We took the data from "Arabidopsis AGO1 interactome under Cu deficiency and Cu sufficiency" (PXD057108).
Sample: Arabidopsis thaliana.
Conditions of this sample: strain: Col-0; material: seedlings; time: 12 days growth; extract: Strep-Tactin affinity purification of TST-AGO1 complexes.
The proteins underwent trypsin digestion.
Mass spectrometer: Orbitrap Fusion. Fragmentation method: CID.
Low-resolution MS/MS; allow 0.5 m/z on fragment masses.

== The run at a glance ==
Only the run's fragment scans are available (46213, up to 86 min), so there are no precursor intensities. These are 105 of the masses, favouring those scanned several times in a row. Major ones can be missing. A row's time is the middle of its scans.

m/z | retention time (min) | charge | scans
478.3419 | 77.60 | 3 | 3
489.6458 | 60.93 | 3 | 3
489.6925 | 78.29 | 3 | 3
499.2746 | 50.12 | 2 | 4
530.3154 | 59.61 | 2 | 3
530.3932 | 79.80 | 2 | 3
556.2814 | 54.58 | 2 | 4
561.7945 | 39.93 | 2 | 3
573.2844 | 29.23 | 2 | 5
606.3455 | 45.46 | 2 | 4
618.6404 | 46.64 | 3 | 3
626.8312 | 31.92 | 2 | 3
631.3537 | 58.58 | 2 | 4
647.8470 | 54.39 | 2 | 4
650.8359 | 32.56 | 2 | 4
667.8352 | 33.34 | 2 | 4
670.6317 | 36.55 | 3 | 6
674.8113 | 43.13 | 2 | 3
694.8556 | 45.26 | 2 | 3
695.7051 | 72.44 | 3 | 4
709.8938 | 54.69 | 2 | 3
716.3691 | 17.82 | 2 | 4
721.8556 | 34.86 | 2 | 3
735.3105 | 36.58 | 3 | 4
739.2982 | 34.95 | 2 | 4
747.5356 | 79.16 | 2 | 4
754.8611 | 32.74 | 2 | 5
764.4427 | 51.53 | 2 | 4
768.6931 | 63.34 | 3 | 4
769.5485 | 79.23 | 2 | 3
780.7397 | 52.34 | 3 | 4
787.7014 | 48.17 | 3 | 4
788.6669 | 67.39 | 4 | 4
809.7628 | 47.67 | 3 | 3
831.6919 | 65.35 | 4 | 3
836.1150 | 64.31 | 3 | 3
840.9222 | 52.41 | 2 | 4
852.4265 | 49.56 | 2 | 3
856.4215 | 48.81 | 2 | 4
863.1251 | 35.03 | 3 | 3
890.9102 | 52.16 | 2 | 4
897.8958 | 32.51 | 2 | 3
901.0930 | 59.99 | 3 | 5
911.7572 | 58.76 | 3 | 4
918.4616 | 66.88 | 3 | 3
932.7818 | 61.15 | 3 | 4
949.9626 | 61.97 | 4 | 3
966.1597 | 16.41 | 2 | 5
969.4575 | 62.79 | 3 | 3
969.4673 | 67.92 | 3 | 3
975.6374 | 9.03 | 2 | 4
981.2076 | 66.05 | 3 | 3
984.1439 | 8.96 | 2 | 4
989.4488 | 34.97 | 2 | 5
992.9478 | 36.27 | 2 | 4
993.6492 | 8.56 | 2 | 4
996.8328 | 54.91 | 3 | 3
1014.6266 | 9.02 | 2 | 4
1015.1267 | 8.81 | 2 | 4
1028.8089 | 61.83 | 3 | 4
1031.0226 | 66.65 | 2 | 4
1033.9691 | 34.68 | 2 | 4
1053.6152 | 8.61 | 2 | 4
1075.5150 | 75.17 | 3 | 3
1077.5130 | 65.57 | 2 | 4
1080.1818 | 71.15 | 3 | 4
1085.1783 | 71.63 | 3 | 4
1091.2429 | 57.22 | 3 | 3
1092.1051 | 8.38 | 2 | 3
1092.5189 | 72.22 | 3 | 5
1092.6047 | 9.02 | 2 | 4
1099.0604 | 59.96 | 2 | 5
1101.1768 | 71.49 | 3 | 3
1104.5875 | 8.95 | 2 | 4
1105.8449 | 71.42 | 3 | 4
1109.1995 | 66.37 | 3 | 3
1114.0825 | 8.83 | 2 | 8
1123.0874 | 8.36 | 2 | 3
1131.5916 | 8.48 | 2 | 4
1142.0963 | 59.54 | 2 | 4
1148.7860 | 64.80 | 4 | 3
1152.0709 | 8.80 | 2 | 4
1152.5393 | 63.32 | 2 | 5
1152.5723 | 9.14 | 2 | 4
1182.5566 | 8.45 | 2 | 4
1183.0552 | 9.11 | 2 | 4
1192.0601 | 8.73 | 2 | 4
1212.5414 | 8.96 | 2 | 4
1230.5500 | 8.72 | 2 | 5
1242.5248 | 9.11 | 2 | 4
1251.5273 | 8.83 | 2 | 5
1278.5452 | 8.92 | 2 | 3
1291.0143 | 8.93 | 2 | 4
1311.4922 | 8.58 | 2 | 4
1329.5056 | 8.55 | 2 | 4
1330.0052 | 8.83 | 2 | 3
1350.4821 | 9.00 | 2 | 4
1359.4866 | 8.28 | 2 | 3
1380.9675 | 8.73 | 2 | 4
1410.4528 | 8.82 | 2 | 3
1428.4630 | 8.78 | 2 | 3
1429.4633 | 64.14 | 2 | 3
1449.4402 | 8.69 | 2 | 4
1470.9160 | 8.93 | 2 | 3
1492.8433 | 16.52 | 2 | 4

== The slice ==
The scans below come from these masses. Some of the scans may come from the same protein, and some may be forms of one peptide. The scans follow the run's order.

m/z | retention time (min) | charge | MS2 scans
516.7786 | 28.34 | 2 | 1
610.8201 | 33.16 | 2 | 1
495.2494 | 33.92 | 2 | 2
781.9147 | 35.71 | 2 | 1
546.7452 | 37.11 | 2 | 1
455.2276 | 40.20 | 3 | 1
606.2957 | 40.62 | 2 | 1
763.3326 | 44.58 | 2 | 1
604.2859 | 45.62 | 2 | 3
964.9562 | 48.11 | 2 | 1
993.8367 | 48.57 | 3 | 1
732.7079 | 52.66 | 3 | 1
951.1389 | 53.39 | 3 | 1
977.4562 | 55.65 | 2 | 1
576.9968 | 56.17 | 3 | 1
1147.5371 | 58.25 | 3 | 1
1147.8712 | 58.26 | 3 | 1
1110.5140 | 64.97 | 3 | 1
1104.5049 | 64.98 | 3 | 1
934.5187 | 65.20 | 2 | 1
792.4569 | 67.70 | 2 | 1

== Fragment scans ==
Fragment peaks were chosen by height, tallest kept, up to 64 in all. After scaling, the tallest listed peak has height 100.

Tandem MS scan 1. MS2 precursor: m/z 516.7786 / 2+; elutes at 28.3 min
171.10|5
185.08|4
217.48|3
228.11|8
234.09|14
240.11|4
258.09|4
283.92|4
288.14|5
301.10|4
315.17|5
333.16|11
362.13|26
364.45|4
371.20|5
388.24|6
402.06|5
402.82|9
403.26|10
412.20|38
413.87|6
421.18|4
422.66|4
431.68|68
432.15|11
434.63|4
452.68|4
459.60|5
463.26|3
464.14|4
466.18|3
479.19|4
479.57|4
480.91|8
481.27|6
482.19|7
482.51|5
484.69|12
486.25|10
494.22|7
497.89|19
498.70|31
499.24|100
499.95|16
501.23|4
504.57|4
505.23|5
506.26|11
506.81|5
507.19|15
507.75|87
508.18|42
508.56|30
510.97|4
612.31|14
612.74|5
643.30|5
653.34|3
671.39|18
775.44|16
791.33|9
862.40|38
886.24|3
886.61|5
Peak annotations: 362.13 y3 | 499.24 y4 | 612.31 y5 | 775.44 y6 | 388.24 y6++ | 862.40 y7 | 431.68 y7++ | 171.10 b2 | 421.18 b4 | 671.39 b6 | 481.27 y4-H2O | 482.19 y4-NH3 | 240.11 b3-H2O | 403.26 b4-H2O | 653.34 b6-H2O | 506.26 a5 | 643.30 a6 | 507.75 prec-H2O++
Rank 1: GLSYLHSQK (0.99)
Protein: Serine/threonine-protein kinase 52 (CBC2, Q9FGB1) (or a close relative)

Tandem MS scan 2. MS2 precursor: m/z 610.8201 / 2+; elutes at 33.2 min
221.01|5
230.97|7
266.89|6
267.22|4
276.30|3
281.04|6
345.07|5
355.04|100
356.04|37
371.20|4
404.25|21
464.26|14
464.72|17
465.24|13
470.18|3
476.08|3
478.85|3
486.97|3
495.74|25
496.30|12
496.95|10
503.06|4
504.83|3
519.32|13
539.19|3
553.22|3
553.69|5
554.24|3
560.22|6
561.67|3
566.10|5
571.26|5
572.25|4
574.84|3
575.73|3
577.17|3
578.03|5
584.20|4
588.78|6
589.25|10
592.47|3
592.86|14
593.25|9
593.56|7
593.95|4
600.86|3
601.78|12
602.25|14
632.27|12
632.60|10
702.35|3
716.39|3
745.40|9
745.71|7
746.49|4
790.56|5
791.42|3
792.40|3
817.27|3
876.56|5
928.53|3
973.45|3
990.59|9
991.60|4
Peak annotations: 276.30 y2 | 404.25 y3 | 519.32 y4 | 632.27 y5 | 745.40 y6 | 876.56 y7 | 990.59 y8 | 495.74 y8++ | 230.97 b2 | 345.07 b3 | 476.08 b4 | 589.25 b5 | 702.35 b6 | 817.27 b7 | 571.26 b5-H2O | 928.53 b8-NH3 | 601.78 prec-H2O++ | 991.60 y8 13C
Rank 1: TENMLLDKTR (0.99)
Protein: Serine/threonine-protein kinase 52 (CBC2, Q9FGB1)

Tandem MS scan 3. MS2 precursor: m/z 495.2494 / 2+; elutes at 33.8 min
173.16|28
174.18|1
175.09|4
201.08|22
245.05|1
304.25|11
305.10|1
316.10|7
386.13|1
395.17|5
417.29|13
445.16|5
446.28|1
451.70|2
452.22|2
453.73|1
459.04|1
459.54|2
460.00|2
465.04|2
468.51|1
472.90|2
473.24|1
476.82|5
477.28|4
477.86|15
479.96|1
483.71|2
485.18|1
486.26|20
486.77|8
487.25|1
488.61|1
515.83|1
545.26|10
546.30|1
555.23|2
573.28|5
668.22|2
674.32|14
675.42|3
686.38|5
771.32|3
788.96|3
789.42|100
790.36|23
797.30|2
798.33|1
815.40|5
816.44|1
Peak annotations: 175.09 y1 | 304.25 y2 | 417.29 y3 | 545.26 y4 | 674.32 y5 | 789.42 y6 | 395.17 y6++ | 201.08 b2 | 316.10 b3 | 445.16 b4 | 573.28 b5 | 686.38 b6 | 815.40 b7 | 771.32 y6-H2O | 555.23 b5-H2O | 668.22 b6-H2O | 797.30 b7-H2O | 173.16 a2 | 486.26 prec-H2O++ | 446.28 b4 13C | 546.30 y4 13C | 675.42 y5 13C | 790.36 y6 13C | 816.44 b7 13C
Rank 1: SLDEQLER (0.99)
Protein: Serine/threonine-protein kinase 52 (CBC2, Q9FGB1)

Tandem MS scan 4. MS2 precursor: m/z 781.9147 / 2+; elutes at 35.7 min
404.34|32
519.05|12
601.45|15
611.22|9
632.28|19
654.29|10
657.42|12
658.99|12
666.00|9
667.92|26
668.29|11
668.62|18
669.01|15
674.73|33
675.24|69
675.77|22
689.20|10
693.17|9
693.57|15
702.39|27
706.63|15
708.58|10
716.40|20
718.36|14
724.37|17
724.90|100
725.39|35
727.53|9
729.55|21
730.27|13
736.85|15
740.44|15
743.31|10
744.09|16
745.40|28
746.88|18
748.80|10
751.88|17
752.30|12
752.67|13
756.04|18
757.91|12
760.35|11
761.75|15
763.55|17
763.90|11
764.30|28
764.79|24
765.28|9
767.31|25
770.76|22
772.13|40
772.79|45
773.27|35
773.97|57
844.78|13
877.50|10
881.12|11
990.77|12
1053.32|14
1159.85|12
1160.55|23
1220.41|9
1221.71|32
Compared with scan 2, the neutral mass is about 342.19 Da heavier. The peaks in common include that scan's y3, y4, y5 and y6.
Peak annotations: 404.34 y3 | 519.05 y4 | 632.28 y5 | 745.40 y6 | 1220.41 y10 | 675.24 y11++ | 724.90 y12++ | 772.79 prec-H2O++
Rank 1: DVKTENMLLDKTR (0.99)
Protein: Serine/threonine-protein kinase 52 (CBC2, Q9FGB1)

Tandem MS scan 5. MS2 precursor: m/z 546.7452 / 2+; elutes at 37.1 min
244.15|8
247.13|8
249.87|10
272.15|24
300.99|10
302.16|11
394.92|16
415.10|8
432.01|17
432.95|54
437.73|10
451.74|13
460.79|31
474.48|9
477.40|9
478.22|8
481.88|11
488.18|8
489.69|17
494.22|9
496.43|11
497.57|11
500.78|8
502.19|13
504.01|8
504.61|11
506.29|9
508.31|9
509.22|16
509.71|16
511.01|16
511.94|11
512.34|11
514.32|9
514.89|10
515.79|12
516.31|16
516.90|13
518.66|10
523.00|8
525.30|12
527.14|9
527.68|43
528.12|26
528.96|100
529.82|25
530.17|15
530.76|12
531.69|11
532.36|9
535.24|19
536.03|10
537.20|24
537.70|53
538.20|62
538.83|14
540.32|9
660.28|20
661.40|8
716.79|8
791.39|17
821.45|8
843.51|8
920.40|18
Peak annotations: 272.15 y2 | 660.28 y5 | 791.39 y6 | 920.40 y7 | 460.79 y7++ | 496.43 y8++ | 302.16 b3 | 821.45 b7 | 415.10 b4-H2O | 538.20 prec-H2O++ | 661.40 y5 13C
Rank 1: TAEMDC[Carbamidomethyl]LPR (0.99)
Protein: hypothetical protein (AT9943_LOCUS23266, A0A7G2FN69)

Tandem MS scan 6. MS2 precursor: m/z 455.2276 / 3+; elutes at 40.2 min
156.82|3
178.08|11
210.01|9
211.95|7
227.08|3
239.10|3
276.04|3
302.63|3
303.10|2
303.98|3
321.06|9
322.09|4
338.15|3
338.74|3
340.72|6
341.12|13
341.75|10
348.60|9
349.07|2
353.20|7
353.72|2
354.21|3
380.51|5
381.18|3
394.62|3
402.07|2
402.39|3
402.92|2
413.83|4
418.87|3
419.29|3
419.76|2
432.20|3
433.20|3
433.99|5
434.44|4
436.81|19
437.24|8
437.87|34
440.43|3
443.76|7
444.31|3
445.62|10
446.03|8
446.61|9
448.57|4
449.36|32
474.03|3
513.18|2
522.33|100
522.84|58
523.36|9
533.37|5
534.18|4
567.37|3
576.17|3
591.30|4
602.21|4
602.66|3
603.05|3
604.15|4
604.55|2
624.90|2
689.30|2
Peak annotations: 533.37 y4 | 522.33 y10++ | 348.60 y10+++ | 321.06 b2 | 576.17 b5 | 689.30 b6 | 449.36 prec-H2O+++
Rank 1: C[Carbamidomethyl]C[Carbamidomethyl]PSALAAVMKR (0.99)
Protein: Serine/threonine-protein kinase 52 (CBC2, Q9FGB1)

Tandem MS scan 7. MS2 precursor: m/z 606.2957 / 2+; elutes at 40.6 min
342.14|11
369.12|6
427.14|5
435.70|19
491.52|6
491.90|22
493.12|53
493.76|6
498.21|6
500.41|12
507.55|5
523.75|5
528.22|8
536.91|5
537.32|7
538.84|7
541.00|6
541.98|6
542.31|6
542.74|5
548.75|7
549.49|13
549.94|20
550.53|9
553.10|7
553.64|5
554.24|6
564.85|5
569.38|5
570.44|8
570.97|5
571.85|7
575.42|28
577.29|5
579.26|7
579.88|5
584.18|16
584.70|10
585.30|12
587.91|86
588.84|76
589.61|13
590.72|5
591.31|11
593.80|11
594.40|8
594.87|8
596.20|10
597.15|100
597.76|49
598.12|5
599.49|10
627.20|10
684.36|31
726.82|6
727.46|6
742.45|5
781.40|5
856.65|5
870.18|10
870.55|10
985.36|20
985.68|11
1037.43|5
Peak annotations: 369.12 y3 | 498.21 y4 | 627.20 y5 | 684.36 y6 | 435.70 y7++ | 985.36 y8 | 493.12 y8++ | 549.94 y9++ | 342.14 b3 | 528.22 b4 | 585.30 b5 | 1037.43 b9 | 597.15 prec-H2O++
Rank 1: LLDWGEEGHR (0.99)
Protein: Serine/threonine-protein kinase 52 (CBC2, Q9FGB1) (or a close relative)

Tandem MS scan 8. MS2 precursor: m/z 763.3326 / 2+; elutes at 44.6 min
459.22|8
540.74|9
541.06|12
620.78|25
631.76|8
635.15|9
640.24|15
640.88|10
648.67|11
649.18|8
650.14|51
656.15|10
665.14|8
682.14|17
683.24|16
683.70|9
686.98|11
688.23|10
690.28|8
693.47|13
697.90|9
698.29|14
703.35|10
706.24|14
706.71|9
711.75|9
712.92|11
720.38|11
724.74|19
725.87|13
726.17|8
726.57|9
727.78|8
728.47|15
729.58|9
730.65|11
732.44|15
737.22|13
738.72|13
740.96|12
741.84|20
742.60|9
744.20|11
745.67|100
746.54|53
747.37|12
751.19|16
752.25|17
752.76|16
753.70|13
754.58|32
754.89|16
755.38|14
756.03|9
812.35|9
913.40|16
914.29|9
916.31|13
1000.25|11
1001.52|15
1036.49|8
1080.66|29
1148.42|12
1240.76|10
Peak annotations: 688.23 y6 | 745.67 y7 | 916.31 y10 | 697.90 y14++ | 1036.49 b11 | 649.18 b6-H2O | 650.14 b6-NH3 | 706.24 b7-H2O | 754.58 prec-H2O++ | 746.54 y7 13C
Rank 1: MYNSNGGGGTPMSPR (0.90)
Protein: hypothetical protein (AT9943_LOCUS23266, A0A7G2FN69)

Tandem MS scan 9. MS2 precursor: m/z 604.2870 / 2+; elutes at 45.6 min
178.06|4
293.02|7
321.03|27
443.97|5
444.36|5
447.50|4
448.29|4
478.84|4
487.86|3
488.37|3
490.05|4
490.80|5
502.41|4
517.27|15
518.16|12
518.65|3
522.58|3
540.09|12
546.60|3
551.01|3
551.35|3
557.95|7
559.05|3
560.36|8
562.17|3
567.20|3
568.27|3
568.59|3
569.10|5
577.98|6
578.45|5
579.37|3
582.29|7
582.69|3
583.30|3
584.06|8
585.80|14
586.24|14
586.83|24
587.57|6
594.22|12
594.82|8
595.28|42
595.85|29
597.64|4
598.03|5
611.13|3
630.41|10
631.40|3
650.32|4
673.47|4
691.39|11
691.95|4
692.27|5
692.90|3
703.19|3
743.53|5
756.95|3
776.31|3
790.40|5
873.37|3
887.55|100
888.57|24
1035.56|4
Peak annotations: 790.40 y8 | 887.55 y9 | 321.03 b2 | 293.02 a2 | 595.28 prec-H2O++ | 888.57 y9 13C
Rank 1: C[Carbamidomethyl]C[Carbamidomethyl]PSALAAVMK (0.90)
Protein: Serine/threonine-protein kinase 52 (CBC2, Q9FGB1)

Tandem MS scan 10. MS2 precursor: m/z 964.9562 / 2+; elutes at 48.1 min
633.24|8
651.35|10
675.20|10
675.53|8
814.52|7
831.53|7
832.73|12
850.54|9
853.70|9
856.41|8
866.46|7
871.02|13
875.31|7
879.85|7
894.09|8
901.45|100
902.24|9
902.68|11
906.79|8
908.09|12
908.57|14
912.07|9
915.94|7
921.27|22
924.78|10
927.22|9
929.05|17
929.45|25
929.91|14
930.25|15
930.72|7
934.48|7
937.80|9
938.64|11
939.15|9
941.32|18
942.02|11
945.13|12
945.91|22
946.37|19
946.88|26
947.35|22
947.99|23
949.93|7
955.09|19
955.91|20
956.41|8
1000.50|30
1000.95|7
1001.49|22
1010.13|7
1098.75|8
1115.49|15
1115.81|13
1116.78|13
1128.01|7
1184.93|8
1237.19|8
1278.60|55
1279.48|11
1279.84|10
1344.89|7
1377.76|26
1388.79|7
Peak annotations: 675.20 y5 | 901.45 y7 | 1000.50 y8 | 1115.49 y9 | 1278.60 y10 | 1377.76 y11 | 871.02 y14++ | 651.35 b6 | 814.52 b7 | 929.45 b8 | 633.24 b6-H2O | 955.91 prec-H2O++ | 1279.48 y10 13C
Rank 1: TSAEYVYDVPEGWKER (0.90)
Protein: Thylakoid lumenal 19 kDa protein, chloroplastic (At3g63540, P82658)

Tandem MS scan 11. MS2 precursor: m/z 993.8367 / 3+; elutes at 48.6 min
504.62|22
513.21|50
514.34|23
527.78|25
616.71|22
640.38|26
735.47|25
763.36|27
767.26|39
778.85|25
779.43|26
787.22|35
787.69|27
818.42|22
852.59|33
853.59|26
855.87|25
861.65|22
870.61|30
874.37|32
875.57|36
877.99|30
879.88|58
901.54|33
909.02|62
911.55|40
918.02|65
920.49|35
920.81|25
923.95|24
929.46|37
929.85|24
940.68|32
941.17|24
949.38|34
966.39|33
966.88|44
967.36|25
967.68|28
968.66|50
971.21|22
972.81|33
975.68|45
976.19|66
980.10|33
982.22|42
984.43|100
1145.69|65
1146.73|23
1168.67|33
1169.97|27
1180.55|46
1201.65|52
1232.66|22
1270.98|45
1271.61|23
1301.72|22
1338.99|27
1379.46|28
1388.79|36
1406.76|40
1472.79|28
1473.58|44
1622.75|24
Peak annotations: 735.47 y8 | 949.38 y10 | 1145.69 y12 | 1232.66 y13 | 1406.76 y15 | 1301.72 b12 | 787.69 b16++ | 874.37 b18++ | 918.02 b19++ | 966.88 b20++ | 1180.55 b24++ | 1338.99 b28++ | 1388.79 b29++ | 929.46 b8-H2O | 818.42 a7 | 778.85 b16-NH3++ or b16-H2O++ | 1146.73 y12 13C
Rank 1: KKDEEDTTAVAIGGSASSSPVTLNGGGFVGK (0.90)
Protein: Serine/threonine-protein kinase 52 (CBC2, Q9FGB1)

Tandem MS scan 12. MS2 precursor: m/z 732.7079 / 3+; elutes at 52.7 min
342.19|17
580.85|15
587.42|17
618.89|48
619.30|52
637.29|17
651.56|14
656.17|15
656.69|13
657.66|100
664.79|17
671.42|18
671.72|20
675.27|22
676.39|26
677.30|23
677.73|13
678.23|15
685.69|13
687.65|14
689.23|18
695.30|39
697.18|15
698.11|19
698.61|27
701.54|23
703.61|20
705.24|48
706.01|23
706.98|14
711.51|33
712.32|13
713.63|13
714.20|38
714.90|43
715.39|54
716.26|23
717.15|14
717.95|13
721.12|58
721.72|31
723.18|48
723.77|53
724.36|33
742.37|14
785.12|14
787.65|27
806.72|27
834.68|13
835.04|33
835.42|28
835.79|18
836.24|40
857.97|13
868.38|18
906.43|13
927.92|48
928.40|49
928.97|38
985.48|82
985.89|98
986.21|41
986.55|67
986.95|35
Relative to scan 7, the neutral mass is about 984.53 Da heavier. The peaks in common include scan 7's b3. Moved by the same mass, divided by the ion's charge: scan 7's y7++ to 928.40 (y16++ here), y8++ to 985.89 (y17++ here).
Peak annotations: 587.42 y5 | 787.65 y7 | 677.73 y12++ | 742.37 y13++ | 806.72 y14++ | 835.04 y15++ | 928.40 y16++ | 619.30 y16+++ | 985.89 y17++ | 657.66 y17+++ | 695.30 y18+++ | 342.19 b3 | 714.20 b6 | 705.24 b12++
Rank 1: LLDWGEEGHRSEAEIVSLR (0.99)
Protein: Serine/threonine-protein kinase 52 (CBC2, Q9FGB1)

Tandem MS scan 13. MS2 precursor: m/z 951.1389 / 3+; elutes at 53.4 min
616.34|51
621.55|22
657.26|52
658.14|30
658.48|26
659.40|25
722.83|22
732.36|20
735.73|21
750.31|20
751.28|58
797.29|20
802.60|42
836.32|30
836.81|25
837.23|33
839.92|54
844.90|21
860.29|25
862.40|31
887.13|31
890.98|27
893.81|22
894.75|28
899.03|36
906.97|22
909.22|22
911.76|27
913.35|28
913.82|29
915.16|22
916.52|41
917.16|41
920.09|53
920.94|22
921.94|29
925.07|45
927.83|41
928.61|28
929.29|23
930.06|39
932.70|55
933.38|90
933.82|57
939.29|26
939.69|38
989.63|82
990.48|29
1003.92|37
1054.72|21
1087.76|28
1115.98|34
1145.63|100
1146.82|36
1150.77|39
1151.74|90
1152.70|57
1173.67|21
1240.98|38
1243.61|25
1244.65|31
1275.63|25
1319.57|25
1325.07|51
Peak annotations: 621.55 y7 | 1145.63 y12 | 1319.57 y14 | 839.92 y19++ | 989.63 b9 | 1115.98 b23++ | 1325.07 b28++ | 844.90 b18-H2O++ | 990.48 b9 13C | 1146.82 y12 13C
Rank 1: KDEEDTTAVAIGGSASSSPVTLNGGGFVGK (0.60)
Protein: Serine/threonine-protein kinase 52 (CBC2, Q9FGB1), if the peptide is right

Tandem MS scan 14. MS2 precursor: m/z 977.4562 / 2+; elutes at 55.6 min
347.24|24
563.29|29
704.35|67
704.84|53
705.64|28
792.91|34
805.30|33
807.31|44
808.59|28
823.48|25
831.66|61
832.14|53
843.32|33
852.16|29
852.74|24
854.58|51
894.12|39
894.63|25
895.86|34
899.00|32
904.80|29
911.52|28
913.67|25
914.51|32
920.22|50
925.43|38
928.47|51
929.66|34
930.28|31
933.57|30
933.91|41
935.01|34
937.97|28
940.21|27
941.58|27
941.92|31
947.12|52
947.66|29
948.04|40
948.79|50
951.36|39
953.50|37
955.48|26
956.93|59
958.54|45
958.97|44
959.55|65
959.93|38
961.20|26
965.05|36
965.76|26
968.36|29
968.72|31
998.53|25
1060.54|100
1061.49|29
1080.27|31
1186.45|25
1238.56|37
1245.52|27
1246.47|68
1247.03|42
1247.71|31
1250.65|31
Peak annotations: 347.24 y3 | 704.35 y6 | 1060.54 y9 | 933.91 y16++ | 563.29 b5 | 807.31 b7 | 1245.52 y11-NH3 | 968.72 prec-H2O++ | 1061.49 y9 13C
Rank 1: SPTNYEDSPQMPFIATR (0.90)
Protein: Shewanella-like protein phosphatase 1 (SLP1, Q8L774)

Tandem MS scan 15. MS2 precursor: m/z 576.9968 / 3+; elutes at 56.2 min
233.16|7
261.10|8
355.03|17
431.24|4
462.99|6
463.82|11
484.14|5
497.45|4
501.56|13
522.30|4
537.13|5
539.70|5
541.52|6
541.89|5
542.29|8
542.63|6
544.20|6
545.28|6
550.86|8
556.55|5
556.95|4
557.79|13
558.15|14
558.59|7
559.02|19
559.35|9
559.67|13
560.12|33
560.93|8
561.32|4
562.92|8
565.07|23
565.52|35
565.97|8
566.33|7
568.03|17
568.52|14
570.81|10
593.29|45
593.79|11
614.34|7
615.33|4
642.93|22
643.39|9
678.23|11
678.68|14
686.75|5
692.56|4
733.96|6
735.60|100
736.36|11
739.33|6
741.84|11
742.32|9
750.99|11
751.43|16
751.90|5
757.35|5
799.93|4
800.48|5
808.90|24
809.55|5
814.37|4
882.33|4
Peak annotations: 614.34 y6 | 522.30 y10++ | 751.43 y14++ | 808.90 y15++ | 558.15 b10++ | 735.60 b14++ | 463.82 y9-H2O++
Rank 1: IDSLKEVNTDLIGAIK (0.90)
Protein: hypothetical protein (AT9943_LOCUS23266, A0A7G2FN69)

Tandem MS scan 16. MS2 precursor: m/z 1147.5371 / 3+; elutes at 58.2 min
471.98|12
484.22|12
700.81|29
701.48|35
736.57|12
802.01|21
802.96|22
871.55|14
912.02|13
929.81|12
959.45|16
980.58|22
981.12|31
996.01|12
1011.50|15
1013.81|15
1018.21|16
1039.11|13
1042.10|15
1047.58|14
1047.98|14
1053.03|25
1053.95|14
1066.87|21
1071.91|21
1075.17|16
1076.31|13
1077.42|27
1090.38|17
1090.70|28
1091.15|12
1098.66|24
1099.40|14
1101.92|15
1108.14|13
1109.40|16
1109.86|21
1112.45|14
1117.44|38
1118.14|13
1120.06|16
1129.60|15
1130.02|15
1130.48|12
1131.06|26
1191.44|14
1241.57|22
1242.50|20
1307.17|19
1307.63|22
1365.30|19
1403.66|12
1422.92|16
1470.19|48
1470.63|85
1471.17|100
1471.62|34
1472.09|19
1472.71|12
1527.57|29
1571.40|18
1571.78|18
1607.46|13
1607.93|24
Peak annotations: 736.57 y13++ | 802.01 y14++ | 912.02 y16++ | 1191.44 y22++ | 1241.57 y23++ | 1307.17 y24++ | 1470.63 y27++ | 980.58 y27+++ | 1527.57 y28++ | 1403.66 b14 | 484.22 b5-NH3 | 1099.40 b11-NH3 | 1011.50 b20-H2O++ | 1047.58 y19++ or y29+++
Rank 1: VEASNPNDMTGETGTLGYMAPEVLNGNPYNRK at M+1 (0.65); or VEASNPNDMTGETGTLGYMAPEVLN[Deamidated]GNPYNRK (0.10)
Protein: Serine/threonine-protein kinase 52 (CBC2, Q9FGB1), if the peptide is right

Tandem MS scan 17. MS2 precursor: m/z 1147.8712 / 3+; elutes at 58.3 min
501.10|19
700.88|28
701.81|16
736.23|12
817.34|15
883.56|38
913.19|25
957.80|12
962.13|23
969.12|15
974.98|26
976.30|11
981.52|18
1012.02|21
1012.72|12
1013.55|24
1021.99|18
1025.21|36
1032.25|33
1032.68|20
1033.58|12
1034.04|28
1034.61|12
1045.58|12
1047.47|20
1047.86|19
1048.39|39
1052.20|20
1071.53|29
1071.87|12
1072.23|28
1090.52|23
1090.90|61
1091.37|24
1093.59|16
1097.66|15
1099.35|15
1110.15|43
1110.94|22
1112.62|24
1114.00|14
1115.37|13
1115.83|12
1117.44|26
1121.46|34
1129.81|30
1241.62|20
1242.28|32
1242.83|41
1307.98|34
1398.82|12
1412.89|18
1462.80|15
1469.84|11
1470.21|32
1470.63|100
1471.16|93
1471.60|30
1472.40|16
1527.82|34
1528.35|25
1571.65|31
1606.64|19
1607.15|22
Peak annotations: 700.88 y12++ | 883.56 y15++ | 1241.62 y23++ | 1470.63 y27++ | 1606.64 y30++ | 501.10 b5 | 1099.35 b11-NH3 | 1047.47 y19++ or y29+++
Rank 1: VEASNPNDMTGETGTLGYMAPEVLNGNPYNRK at M+2 (0.55); or VEASNPN[Deamidated]DMTGETGTLGYMAPEVLNGNPYNRK at M+1 (0.25); or VEASN[Deamidated]PNDMTGETGTLGYMAPEVLNGNPYNRK at M+1 (0.05)
Protein: Serine/threonine-protein kinase 52 (CBC2, Q9FGB1)

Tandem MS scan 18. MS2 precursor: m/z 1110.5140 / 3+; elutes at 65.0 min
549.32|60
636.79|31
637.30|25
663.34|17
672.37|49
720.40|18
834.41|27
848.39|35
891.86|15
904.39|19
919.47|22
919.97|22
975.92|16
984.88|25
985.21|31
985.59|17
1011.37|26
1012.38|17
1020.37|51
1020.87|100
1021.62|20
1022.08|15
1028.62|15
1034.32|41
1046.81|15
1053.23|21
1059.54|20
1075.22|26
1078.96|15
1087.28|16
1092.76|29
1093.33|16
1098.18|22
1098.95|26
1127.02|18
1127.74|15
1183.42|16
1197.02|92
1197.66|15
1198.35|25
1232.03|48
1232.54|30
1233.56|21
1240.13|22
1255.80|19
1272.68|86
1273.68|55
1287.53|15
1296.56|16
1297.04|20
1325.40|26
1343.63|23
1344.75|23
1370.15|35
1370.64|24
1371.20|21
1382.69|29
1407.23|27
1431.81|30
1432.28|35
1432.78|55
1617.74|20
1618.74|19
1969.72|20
Peak annotations: 549.32 y4 | 663.34 y5 | 720.40 y6 | 834.41 y7 | 1046.81 y9 | 1272.68 y11 | 636.79 y11++ | 1343.63 y12 | 672.37 y12++ | 848.39 y15++ | 904.39 y16++ | 1034.32 y19++ | 1098.95 y20++ | 1127.02 y21++ | 1028.62 b20++ or y9-H2O | 1273.68 y11 13C
Rank 1: VEASNPNDM[Oxidation]TGETGTLGYMAPEVLNGNPYNR at M+2 (0.80)
Protein: Serine/threonine-protein kinase 52 (CBC2, Q9FGB1), if the peptide is right

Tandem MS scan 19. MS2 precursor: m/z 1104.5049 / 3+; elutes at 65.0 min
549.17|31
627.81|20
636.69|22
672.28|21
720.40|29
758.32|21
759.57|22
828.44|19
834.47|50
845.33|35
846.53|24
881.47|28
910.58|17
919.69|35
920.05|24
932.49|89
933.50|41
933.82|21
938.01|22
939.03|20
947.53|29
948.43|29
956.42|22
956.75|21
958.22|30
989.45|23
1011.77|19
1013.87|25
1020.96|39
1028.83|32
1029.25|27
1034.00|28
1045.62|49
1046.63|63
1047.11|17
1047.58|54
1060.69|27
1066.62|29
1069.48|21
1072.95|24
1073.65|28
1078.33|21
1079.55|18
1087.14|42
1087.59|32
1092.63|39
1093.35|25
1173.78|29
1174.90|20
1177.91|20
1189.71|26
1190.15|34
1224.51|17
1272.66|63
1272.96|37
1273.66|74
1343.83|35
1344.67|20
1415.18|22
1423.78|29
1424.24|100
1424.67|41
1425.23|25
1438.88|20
Peak annotations: 549.17 y4 | 720.40 y6 | 834.47 y7 | 947.53 y8 | 1046.63 y9 | 1272.66 y11 | 1343.83 y12 | 1034.00 y19++ | 1177.91 y22++ | 919.69 b18++ | 910.58 b18-H2O++ | 1344.67 y12 13C
Rank 1: VEASNPNDMTGETGTLGYMAPEVLNGNPYNR (0.90)
Protein: Serine/threonine-protein kinase 52 (CBC2, Q9FGB1)

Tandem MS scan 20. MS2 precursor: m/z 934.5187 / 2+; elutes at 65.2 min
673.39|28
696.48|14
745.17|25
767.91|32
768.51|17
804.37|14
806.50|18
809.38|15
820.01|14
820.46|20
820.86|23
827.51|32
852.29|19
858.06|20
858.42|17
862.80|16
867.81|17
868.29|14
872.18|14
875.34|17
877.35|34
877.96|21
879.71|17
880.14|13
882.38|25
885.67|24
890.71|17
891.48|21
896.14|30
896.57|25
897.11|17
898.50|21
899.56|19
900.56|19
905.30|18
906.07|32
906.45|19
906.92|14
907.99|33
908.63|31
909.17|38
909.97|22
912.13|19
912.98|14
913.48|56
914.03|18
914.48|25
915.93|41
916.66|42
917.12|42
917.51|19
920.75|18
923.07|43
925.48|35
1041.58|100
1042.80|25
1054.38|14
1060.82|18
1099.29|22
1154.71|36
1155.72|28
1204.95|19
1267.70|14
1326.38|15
Peak annotations: 673.39 y6 | 1041.58 y10 | 1154.71 y11 | 1267.70 y12 | 767.91 y15++ | 827.51 b8 | 696.48 b7-H2O | 809.38 b8-H2O | 906.45 b9-H2O | 925.48 prec-H2O++ | 1155.72 y11 13C
Rank 1: EGFPLGIIPSLAPASDKR (0.90)
Protein: Expressed protein (At2g44640, O80503)

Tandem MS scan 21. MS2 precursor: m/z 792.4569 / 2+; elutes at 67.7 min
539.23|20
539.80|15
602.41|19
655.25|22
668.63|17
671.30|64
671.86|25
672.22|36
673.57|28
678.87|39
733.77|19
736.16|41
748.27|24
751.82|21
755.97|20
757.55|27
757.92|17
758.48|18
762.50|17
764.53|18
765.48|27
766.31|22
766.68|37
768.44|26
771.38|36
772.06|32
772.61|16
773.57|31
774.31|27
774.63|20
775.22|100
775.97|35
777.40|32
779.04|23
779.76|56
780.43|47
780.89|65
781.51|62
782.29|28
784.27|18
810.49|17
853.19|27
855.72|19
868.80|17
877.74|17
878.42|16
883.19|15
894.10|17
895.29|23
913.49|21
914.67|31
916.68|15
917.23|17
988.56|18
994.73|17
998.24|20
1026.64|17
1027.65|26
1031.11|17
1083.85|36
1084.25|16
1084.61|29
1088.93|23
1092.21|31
Peak annotations: 913.49 y8 | 1026.64 y9 | 736.16 y12++ | 671.30 b5 | 768.44 b6-H2O
Rank 1: LEWEIDPSKLIIK (0.90)
Protein: Serine/threonine-protein kinase 52 (CBC2, Q9FGB1)

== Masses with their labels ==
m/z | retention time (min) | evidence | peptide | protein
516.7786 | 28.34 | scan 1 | GLSYLHSQK | CBC2 (or a close relative)
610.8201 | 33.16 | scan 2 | TENMLLDKTR | CBC2
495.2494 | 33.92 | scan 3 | SLDEQLER | CBC2
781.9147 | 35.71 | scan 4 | DVKTENMLLDKTR | CBC2
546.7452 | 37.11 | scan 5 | TAEMDC[Carbamidomethyl]LPR | hypothetical protein (A0A7G2FN69)
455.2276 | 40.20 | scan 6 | C[Carbamidomethyl]C[Carbamidomethyl]PSALAAVMKR | CBC2
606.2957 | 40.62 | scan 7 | LLDWGEEGHR | CBC2 (or a close relative)
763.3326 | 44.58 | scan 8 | MYNSNGGGGTPMSPR | hypothetical protein (A0A7G2FN69)
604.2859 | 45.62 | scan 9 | C[Carbamidomethyl]C[Carbamidomethyl]PSALAAVMK | CBC2
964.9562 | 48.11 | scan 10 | TSAEYVYDVPEGWKER | At3g63540
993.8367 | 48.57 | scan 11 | KKDEEDTTAVAIGGSASSSPVTLNGGGFVGK | CBC2
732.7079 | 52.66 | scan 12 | LLDWGEEGHRSEAEIVSLR | CBC2
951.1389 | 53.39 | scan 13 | KDEEDTTAVAIGGSASSSPVTLNGGGFVGK (uncertain) | CBC2, if the peptide is right
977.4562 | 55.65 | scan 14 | SPTNYEDSPQMPFIATR | SLP1
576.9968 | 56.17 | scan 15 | IDSLKEVNTDLIGAIK | hypothetical protein (A0A7G2FN69)
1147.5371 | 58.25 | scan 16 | VEASNPNDMTGETGTLGYMAPEVLNGNPYNRK at M+1 (uncertain) | CBC2, if the peptide is right
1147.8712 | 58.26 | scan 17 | VEASNPNDMTGETGTLGYMAPEVLNGNPYNRK at M+2 (uncertain) | CBC2
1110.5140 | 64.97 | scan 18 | VEASNPNDM[Oxidation]TGETGTLGYMAPEVLNGNPYNR at M+2 (uncertain) | CBC2, if the peptide is right
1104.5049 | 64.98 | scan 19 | VEASNPNDMTGETGTLGYMAPEVLNGNPYNR | CBC2
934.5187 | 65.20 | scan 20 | EGFPLGIIPSLAPASDKR | Expressed protein (O80503)
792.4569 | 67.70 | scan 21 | LEWEIDPSKLIIK | CBC2

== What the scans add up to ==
- Scans 1, 2, 3, 4, 6, 7, 9, 11, 12, 17, 19 and 21: 12 peptides of Serine/threonine-protein kinase 52 (CBC2, Q9FGB1). These scans cover residues 18-25, 38-68, 73-85, 110-128, 214-222, 227-239, 251-282 and 326-337 of its 385 residues. 2 of the peptides could also come from a close relative. Scans 13, 16 and 18 may belong here too.
- Scans 5, 8 and 15: 3 peptides of hypothetical protein (AT9943_LOCUS23266, A0A7G2FN69). These scans cover residues 6-20, 676-684 and 853-868 of its 1016 residues.